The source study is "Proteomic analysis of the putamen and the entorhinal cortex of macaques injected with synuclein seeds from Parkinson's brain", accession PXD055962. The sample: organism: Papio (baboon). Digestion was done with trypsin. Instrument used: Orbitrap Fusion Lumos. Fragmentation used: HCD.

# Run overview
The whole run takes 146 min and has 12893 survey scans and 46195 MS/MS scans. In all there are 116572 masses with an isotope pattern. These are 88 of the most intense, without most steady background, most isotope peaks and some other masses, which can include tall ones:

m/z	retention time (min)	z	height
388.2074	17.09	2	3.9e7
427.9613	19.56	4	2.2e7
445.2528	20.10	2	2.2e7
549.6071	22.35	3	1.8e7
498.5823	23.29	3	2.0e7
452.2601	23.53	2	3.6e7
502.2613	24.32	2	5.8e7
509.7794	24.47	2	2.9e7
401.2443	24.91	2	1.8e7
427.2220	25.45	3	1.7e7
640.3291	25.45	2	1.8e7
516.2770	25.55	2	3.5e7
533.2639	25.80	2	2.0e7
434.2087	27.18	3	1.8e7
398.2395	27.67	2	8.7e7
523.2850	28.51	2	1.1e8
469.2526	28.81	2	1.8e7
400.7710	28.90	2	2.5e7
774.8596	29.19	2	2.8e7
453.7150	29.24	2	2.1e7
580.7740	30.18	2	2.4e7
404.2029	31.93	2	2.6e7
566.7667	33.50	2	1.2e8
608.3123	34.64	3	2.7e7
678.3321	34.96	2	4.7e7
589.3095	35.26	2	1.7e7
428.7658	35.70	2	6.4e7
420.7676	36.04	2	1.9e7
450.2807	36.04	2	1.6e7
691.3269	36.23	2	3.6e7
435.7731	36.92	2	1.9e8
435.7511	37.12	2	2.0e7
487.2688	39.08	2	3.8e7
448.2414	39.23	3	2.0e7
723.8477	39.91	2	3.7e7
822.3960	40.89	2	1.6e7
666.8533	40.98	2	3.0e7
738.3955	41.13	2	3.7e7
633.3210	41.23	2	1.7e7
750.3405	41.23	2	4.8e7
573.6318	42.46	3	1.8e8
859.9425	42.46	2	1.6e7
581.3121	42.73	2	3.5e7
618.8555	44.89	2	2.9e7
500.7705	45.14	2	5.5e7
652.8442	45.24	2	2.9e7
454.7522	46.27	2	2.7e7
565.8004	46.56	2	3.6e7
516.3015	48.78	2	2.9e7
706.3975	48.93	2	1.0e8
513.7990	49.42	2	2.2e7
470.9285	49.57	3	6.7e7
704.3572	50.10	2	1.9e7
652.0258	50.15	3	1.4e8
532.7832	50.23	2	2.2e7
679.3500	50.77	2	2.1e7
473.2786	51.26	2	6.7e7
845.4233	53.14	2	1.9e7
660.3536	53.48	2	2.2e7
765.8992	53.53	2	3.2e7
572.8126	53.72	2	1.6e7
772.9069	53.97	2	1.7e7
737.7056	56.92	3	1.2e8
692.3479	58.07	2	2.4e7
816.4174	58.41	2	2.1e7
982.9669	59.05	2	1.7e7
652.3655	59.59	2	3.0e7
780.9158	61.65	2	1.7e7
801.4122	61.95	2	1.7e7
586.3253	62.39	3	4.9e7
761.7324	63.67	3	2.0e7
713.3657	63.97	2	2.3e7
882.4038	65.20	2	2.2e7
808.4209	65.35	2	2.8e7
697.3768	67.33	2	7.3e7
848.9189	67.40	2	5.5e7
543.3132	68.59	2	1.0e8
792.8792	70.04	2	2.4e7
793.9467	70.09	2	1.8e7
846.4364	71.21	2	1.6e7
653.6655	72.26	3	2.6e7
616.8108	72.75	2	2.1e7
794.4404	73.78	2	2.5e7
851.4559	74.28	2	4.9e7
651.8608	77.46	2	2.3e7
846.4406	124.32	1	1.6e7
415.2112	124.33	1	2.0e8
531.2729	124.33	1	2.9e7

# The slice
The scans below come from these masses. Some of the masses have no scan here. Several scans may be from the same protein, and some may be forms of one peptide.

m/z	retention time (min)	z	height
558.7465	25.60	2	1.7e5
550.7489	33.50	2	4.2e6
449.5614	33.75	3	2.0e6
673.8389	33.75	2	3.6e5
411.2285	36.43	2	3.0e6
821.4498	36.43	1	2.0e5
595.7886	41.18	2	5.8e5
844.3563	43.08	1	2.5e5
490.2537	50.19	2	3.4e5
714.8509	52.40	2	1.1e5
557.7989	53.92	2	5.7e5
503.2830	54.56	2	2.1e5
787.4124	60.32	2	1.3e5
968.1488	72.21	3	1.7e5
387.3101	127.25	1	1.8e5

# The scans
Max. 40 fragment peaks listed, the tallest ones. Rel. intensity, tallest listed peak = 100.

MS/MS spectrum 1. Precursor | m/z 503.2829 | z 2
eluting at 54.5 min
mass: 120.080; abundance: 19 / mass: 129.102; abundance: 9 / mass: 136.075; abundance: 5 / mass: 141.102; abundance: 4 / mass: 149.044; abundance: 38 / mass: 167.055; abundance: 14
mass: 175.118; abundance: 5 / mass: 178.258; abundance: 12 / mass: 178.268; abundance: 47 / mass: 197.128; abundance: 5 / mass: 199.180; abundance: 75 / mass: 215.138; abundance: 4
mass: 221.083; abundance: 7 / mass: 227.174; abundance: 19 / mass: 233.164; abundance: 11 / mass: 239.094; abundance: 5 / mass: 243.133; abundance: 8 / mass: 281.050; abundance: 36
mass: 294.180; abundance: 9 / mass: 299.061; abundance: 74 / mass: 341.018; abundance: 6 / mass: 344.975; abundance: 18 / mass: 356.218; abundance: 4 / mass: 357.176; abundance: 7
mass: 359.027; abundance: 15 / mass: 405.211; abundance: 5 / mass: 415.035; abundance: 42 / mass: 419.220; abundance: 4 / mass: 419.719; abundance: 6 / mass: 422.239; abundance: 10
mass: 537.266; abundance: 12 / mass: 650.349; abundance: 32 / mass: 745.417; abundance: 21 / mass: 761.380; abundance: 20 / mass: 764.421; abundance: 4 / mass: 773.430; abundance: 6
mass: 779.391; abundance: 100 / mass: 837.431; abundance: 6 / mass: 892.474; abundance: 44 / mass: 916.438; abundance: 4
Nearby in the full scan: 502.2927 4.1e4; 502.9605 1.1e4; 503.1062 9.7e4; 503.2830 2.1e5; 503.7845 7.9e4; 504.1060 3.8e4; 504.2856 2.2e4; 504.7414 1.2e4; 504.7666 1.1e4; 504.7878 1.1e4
Candidates:
- ILELDQFK (0.98)
From: X-ray repair cross-complementing protein 6 (XRCC6, A0A096NKB5, Papio anubis)
Peaks accounted for: y2+ 294.180, y3+ 422.239, y4+ 537.266, y5+ 650.349, y6+ 779.391, y7+ 892.474, b2+ 227.174, b3+ 356.218, y1-H2O+ 129.102, y3-NH3+ 405.211, y6-H2O+ 761.380, a2+ 199.180, internal-LE-CO 215.138, internal-LE 243.133, internal-LDQ 357.176, immonium F 120.080

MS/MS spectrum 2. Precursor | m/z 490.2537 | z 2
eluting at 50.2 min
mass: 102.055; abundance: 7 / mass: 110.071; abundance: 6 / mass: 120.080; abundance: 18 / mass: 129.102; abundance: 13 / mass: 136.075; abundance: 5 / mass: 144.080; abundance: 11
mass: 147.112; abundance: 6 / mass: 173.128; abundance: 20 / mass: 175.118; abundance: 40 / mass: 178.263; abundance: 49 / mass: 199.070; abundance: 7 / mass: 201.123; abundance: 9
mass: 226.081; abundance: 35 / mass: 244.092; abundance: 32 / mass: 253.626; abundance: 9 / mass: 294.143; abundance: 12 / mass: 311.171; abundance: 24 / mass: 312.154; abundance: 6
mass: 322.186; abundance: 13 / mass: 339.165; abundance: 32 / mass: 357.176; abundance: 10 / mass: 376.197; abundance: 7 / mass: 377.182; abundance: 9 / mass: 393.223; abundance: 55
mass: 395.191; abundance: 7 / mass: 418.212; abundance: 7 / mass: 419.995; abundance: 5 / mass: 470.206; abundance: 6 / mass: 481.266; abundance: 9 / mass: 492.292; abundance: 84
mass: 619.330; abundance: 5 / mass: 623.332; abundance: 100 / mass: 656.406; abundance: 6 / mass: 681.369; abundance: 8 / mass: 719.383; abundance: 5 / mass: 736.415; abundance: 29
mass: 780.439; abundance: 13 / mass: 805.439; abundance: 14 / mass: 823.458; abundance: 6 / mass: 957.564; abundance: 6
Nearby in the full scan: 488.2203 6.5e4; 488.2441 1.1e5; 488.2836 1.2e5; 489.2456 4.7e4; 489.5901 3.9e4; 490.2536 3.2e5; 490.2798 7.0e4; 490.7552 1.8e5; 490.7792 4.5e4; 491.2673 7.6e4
Candidates:
- ENIMVAFR (0.99)
From: Aquaporin-4 (CHST9, A0A2I3MT76, Papio anubis)
Peaks accounted for: y1+ 175.118, y2+ 322.186, y3+ 393.223, y4+ 492.292, y5+ 623.332, y6+ 736.415, b2+ 244.092, b3+ 357.176, y3-NH3+ 376.197, y6-NH3+ 719.383, b2-H2O+ 226.081, b3-H2O+ 339.165, b4-H2O+ 470.206, a1+ 102.055, immonium F 120.080

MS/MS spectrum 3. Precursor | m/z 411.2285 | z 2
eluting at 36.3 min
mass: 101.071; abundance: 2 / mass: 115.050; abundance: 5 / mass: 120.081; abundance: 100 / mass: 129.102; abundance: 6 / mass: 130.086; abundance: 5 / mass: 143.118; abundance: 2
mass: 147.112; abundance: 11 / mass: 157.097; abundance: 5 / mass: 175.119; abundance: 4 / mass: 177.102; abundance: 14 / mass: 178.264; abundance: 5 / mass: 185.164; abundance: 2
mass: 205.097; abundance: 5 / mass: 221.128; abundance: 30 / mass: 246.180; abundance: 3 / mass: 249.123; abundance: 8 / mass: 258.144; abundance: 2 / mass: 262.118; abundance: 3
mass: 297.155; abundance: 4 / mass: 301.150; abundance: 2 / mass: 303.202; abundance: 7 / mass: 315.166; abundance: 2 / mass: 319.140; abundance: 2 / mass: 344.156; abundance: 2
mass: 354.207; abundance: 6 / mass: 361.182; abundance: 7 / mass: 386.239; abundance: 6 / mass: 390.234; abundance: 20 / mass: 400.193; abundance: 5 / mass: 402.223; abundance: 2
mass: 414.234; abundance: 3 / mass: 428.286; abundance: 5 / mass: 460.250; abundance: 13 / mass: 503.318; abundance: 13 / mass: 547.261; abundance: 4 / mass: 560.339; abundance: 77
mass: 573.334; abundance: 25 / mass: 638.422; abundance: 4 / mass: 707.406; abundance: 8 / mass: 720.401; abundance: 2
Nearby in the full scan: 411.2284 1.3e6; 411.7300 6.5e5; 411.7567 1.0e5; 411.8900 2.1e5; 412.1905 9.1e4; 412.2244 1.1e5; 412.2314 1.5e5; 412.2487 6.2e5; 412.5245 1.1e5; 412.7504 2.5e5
Candidates:
- GGFGLSGVK (0.99)
From: Cytochrome b-c1 complex subunit 2, mitochondrial (UQCRC2, A0A096NHA5, Papio anubis)
Peaks accounted for: y1+ 147.112, y2+ 246.180, y3+ 303.202, y4+ 390.234, y5+ 503.318, y6+ 560.339, y7+ 707.406, y7++ 354.207, b2+ 115.050, b3+ 262.118, b4+ 319.140, y1-H2O+ 129.102, y1-NH3+ 130.086, precursor-H2O++ 402.223, internal-GV 157.097, internal-GF-CO 177.102, internal-GF 205.097, internal-GLS 258.144, internal-GLSG 315.166, immonium F 120.081

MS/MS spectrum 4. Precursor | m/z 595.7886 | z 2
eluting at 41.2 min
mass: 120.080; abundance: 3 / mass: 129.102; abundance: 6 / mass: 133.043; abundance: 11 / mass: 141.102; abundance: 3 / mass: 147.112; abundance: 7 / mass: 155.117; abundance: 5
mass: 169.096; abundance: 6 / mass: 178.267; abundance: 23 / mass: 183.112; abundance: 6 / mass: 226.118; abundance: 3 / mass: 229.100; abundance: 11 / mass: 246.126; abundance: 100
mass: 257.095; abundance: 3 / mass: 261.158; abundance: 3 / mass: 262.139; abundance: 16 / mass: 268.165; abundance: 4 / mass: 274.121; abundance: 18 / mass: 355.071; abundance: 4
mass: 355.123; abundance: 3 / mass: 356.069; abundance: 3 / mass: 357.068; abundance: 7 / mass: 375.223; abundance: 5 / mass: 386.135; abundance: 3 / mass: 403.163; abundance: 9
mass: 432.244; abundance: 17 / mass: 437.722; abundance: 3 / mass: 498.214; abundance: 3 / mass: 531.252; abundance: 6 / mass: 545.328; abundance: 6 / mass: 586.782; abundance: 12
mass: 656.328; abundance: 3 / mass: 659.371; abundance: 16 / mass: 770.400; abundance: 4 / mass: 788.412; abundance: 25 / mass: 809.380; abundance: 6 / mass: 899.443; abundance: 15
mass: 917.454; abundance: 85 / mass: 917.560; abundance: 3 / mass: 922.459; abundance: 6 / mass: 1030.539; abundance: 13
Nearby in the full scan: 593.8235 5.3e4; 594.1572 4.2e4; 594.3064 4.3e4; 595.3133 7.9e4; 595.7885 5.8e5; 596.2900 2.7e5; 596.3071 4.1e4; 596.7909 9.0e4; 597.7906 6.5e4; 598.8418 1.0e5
Candidates:
- C[+57.0215]LEENLGIDK (0.99)
From: Amino acid transporter (SLC1A2, A0A2I3LZQ5, Papio anubis)
Peaks accounted for: y1+ 147.112, y2+ 262.139, y3+ 375.223, y4+ 432.244, y5+ 545.328, y6+ 659.371, y7+ 788.412, y8+ 917.454, y9+ 1030.539, b2+ 274.121, b3+ 403.163, y1-H2O+ 129.102, y7-H2O+ 770.400, y8-H2O+ 899.443, a1+ 133.043, a2+ 246.126, precursor-H2O++ 586.782

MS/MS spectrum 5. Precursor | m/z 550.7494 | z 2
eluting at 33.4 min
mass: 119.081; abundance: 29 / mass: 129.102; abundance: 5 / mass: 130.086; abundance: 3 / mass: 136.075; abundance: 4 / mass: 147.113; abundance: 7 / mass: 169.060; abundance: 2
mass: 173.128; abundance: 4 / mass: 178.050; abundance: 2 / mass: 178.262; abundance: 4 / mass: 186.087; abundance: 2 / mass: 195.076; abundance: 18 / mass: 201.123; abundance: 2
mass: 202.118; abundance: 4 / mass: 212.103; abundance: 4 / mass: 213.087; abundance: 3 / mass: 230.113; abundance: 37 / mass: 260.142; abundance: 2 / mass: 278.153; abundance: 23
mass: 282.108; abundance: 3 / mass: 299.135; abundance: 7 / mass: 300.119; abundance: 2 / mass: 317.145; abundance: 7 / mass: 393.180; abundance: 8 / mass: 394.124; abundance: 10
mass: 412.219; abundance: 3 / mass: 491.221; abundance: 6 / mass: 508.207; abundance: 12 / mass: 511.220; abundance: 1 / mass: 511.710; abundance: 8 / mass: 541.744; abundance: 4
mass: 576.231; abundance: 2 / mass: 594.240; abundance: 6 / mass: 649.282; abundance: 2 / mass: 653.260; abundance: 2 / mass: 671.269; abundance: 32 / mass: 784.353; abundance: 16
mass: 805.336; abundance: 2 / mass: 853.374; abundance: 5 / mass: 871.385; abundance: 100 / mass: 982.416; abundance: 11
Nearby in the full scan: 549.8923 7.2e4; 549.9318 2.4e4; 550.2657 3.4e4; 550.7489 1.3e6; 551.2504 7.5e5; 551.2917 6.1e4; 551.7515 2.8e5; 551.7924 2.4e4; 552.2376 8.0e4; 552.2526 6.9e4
Candidates:
- TQSIYDDMK (0.99)
From: Amino acid transporter (SLC1A2, A0A2I3LZQ5, Papio anubis)
Peaks accounted for: y1+ 147.113, y2+ 278.153, y3+ 393.180, y4+ 508.207, y5+ 671.269, y6+ 784.353, y7+ 871.385, b2+ 230.113, b3+ 317.145, y1-H2O+ 129.102, y1-NH3+ 130.086, y2-H2O+ 260.142, y5-H2O+ 653.260, y7-H2O+ 853.374, y8-NH3+ 982.416, y8-H2O++ 491.221, b2-H2O+ 212.103, b2-NH3+ 213.087, b3-H2O+ 299.135, b3-NH3+ 300.119, b4-H2O+ 412.219, b7-H2O+ 805.336, a2+ 202.118, precursor-H2O++ 541.744, internal-SI-CO 173.128, internal-SI 201.123, internal-YDD 394.124, immonium Y 136.075

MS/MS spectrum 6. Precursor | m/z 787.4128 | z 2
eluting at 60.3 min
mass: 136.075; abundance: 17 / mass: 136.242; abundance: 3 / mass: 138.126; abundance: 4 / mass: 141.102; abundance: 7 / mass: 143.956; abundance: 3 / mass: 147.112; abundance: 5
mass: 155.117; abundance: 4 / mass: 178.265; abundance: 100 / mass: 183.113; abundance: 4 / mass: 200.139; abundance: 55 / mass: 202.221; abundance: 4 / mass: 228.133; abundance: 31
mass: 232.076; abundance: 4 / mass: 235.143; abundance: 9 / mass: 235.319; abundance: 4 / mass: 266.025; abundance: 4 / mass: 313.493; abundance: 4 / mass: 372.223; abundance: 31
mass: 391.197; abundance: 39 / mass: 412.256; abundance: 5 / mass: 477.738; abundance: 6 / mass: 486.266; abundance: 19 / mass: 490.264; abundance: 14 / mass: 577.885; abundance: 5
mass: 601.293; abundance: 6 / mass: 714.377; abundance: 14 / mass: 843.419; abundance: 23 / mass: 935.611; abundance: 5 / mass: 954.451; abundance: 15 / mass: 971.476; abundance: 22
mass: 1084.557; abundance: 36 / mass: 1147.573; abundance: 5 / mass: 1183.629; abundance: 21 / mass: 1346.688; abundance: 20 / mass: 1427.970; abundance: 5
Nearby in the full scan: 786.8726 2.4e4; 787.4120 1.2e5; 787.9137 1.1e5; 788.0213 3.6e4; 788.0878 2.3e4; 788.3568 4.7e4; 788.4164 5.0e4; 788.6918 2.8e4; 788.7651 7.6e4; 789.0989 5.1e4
Candidates:
- NIYVLQELDNPGAK (0.99)
From: X-ray repair cross-complementing protein 6 (XRCC6, A0A096NKB5, Papio anubis)
Peaks accounted for: y1+ 147.112, y4+ 372.223, y5+ 486.266, y6+ 601.293, y7+ 714.377, y8+ 843.419, y9+ 971.476, y10+ 1084.557, y11+ 1183.629, y12+ 1346.688, b2+ 228.133, b3+ 391.197, b4+ 490.264, y9-NH3+ 954.451, a2+ 200.139, immonium Y 136.075

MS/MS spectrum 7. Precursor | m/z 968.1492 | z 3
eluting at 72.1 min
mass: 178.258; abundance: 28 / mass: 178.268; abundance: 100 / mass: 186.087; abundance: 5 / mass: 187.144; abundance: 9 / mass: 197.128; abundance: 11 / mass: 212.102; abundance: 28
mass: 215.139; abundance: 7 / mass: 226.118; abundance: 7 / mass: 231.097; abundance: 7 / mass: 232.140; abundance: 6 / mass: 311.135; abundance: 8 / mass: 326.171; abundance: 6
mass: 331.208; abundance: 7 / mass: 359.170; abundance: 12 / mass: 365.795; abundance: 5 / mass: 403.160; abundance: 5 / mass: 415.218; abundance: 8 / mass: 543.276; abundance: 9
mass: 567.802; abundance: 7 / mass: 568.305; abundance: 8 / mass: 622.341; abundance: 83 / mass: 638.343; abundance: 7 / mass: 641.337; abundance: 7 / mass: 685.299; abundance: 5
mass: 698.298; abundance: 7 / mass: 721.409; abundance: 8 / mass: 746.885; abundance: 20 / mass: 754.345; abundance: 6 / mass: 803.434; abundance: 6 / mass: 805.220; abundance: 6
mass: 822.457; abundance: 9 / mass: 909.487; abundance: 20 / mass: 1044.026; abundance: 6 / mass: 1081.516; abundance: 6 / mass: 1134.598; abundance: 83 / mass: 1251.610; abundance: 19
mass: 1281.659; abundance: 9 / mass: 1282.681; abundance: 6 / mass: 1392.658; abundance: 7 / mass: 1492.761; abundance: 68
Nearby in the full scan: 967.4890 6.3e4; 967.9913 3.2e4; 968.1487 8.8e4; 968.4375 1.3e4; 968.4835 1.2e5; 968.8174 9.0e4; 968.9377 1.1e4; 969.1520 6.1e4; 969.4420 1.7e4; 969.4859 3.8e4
Candidates:
- LTEAQIFDYSEIPNFPQSTVPGHVGR (0.99)
From: Purine nucleoside phosphorylase (PNP, A0A096NNL8, Papio anubis)
Peaks accounted for: y2+ 232.140, y3+ 331.208, y6+ 622.341, y7+ 721.409, y8+ 822.457, y9+ 909.487, y11+ 1134.598, y11++ 567.802, y12+ 1281.659, y12++ 641.337, y14+ 1492.761, y14++ 746.885, b2+ 215.139, b4+ 415.218, b5+ 543.276, b7+ 803.434, b9+ 1081.516, b2-H2O+ 197.128, b3-H2O+ 326.171, b12-H2O+ 1392.658, a2+ 187.144, internal-PN 212.102, internal-PQ 226.118, internal-TE 231.097, internal-PNF 359.170, y11++ iso1 568.305

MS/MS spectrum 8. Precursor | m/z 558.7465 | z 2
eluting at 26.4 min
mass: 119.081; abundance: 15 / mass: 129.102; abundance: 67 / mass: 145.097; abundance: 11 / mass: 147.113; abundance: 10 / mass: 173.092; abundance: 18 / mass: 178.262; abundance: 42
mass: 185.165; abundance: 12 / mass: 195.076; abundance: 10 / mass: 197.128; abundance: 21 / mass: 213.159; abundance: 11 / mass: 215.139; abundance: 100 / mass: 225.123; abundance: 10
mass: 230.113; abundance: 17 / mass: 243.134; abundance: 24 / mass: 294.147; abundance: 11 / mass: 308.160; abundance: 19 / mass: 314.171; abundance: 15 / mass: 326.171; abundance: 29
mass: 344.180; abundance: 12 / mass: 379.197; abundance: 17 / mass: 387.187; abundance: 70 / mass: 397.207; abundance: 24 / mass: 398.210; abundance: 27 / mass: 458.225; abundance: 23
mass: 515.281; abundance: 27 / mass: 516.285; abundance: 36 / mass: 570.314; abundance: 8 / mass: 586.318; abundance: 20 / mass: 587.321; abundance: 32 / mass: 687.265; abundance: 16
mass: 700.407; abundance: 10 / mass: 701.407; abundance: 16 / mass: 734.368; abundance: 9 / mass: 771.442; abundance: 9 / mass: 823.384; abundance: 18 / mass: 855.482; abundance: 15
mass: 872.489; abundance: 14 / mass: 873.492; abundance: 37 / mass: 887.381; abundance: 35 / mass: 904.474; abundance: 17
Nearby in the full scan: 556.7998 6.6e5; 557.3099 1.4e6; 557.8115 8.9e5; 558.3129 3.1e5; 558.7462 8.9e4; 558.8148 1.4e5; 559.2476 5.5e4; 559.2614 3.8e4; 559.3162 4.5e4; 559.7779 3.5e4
Compared with scan 5, this peptide measures about 15.99 Da heavier. Recurring here: that scan's b2+ and y1+. Shifted by that mass: that scan's y2+ to 294.147, y5+ to 687.265, y7+ to 887.381.
Candidates:
- TQSIYDDM[+15.9949]K (0.90)
From: Amino acid transporter (SLC1A2, A0A2I3LZQ5, Papio anubis)
Peaks accounted for: y1+ 147.113, y2+ 294.147, y5+ 687.265, y7+ 887.381, b2+ 230.113, y1-H2O+ 129.102, y7-CH4SO+ 823.384

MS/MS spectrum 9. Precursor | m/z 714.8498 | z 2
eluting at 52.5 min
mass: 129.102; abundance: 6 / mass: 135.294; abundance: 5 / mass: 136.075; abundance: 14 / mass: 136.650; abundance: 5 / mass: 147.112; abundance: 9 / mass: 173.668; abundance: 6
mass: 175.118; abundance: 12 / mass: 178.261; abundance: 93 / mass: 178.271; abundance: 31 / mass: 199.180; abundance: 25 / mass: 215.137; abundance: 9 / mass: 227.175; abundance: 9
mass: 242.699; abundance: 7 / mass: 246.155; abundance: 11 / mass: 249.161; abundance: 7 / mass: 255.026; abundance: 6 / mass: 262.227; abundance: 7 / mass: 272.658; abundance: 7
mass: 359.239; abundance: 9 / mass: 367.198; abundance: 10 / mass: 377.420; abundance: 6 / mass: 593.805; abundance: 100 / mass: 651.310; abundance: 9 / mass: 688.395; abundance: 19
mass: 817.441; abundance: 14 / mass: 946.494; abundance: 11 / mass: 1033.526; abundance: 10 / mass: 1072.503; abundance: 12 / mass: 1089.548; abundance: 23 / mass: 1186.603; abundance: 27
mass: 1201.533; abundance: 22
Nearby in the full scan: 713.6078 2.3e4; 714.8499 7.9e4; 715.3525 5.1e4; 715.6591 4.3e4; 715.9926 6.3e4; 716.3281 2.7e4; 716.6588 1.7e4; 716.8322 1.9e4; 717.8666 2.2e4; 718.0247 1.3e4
Candidates:
- [+42.0106]-AEPGSQESEILAR (0.99)
From: Sulfurtransferase (MPST, A0A096NJU6, Papio anubis)
Peaks accounted for: y1+ 175.118, y2+ 246.155, y3+ 359.239, y6+ 688.395, y7+ 817.441, y10+ 1089.548, y11+ 1186.603, y11++ 593.805

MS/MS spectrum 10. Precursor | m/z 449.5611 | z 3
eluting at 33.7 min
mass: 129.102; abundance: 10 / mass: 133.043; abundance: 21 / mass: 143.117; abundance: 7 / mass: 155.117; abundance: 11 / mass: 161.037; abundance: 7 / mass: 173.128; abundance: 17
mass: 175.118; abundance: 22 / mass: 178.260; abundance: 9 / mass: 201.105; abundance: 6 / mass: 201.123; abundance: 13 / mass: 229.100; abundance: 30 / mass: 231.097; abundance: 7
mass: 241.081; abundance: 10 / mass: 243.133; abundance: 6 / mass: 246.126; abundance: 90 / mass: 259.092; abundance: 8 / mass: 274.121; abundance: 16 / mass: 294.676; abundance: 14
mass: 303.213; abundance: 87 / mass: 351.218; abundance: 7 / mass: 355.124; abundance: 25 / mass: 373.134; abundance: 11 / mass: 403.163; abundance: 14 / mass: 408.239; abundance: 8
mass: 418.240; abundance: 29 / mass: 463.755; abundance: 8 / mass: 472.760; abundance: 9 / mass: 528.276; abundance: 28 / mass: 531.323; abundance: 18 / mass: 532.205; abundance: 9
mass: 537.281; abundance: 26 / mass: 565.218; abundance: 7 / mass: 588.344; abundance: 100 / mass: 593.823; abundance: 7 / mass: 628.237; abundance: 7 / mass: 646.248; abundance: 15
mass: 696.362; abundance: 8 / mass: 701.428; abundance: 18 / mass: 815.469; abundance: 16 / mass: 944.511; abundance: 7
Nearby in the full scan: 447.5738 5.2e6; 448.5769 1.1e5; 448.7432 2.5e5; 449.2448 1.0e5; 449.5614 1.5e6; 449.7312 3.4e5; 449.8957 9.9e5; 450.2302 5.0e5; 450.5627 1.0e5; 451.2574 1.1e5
Against scan 4, the neutral mass is about 156.10 Da heavier. The peaks in common include that scan's b2+ and b3+. Shifted by that mass: that scan's y1+ to 303.213 (y2+ here), y2+ to 418.240 (y3+ here), y3+ to 531.323 (y4+ here), y4+ to 588.344 (y5+ here), y5+ to 701.428 (y6+ here).
Candidates:
- C[+57.0215]LEENLGIDKR (0.99)
From: Amino acid transporter (SLC1A2, A0A2I3LZQ5, Papio anubis)
Peaks accounted for: y1+ 175.118, y2+ 303.213, y3+ 418.240, y4+ 531.323, y5+ 588.344, y5++ 294.676, y6+ 701.428, y6++ 351.218, y7+ 815.469, y7++ 408.239, y8+ 944.511, y8++ 472.760, y9++ 537.281, y10++ 593.823, b2+ 274.121, b3+ 403.163, b4+ 532.205, b5+ 646.248, y8-H2O++ 463.755, y9-H2O++ 528.276, b5-H2O+ 628.237, a1+ 133.043, a2+ 246.126, internal-EE-CO 231.097, internal-EE-H2O 241.081, internal-LE 243.133, internal-EE 259.092, internal-EEN-H2O 355.124, internal-EEN 373.134

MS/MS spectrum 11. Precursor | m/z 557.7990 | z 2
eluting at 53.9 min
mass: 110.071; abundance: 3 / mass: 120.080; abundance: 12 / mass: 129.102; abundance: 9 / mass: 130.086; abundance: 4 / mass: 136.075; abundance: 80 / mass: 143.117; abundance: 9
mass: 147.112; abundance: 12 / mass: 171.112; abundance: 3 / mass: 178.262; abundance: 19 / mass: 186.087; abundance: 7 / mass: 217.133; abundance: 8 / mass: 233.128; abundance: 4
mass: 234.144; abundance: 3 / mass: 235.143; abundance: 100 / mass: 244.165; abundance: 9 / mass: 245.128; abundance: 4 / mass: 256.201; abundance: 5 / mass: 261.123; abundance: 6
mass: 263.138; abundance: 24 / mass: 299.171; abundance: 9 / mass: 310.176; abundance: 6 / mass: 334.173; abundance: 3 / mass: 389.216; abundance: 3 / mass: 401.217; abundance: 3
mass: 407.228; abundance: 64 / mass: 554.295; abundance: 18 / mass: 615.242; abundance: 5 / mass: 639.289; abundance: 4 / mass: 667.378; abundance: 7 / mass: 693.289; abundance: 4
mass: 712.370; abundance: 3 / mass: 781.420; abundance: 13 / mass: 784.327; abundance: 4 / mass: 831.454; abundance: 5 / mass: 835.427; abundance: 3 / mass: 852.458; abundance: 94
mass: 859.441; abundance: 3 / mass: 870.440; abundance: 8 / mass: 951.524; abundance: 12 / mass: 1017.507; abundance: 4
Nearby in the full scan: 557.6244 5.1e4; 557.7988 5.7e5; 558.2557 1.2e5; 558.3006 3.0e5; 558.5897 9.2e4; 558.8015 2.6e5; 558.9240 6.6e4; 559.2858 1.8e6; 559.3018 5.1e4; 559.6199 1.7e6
Candidates:
- YVANIFPYK (0.50)
- YVANLFPYK (0.50)
The I/L forms fit the peaks equally well.
From: Inorganic pyrophosphatase (PPA1, A0A8I5R601, Papio anubis)
Peaks accounted for (first sequence): y1+ 147.112, y2+ 310.176, y3+ 407.228, y4+ 554.295, y5+ 667.378, y6+ 781.420, y7+ 852.458, y8+ 951.524, b2+ 263.138, b3+ 334.173, y1-H2O+ 129.102, y1-NH3+ 130.086, y3-H2O+ 389.216, y7-NH3+ 835.427, b2-H2O+ 245.128, a2+ 235.143, internal-VA-CO 143.117, internal-VA 171.112, internal-AN 186.087, internal-PY-CO 233.128, internal-PY 261.123, internal-ANI 299.171, immonium F 120.080, immonium Y 136.075

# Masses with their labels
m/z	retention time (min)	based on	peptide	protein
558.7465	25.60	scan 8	TQSIYDDM[+15.9949]K	SLC1A2
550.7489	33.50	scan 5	TQSIYDDMK	SLC1A2
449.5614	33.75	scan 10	C[+57.0215]LEENLGIDKR	SLC1A2
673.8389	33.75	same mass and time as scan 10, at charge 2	C[+57.0215]LEENLGIDKR	SLC1A2
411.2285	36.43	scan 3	GGFGLSGVK	UQCRC2
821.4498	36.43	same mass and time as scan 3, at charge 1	GGFGLSGVK	UQCRC2
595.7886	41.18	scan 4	C[+57.0215]LEENLGIDK	SLC1A2
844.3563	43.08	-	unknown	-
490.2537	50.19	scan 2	ENIMVAFR	CHST9
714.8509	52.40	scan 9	[+42.0106]-AEPGSQESEILAR	MPST
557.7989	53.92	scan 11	YVANIFPYK (I or L uncertain)	PPA1
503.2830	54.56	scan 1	ILELDQFK	XRCC6
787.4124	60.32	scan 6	NIYVLQELDNPGAK	XRCC6
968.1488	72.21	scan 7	LTEAQIFDYSEIPNFPQSTVPGHVGR	PNP
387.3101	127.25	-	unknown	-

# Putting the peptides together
- Scans 1 and 6: 2 peptides of X-ray repair cross-complementing protein 6 (XRCC6, A0A096NKB5, Papio anubis). These scans cover residues 101-114 and 116-123 of its 609 residues.
- Scans 4, 5, 8 and 10: 3 peptides of Amino acid transporter (SLC1A2, A0A2I3LZQ5, Papio anubis). These scans cover residues 374-384 and 519-527 of its 574 residues.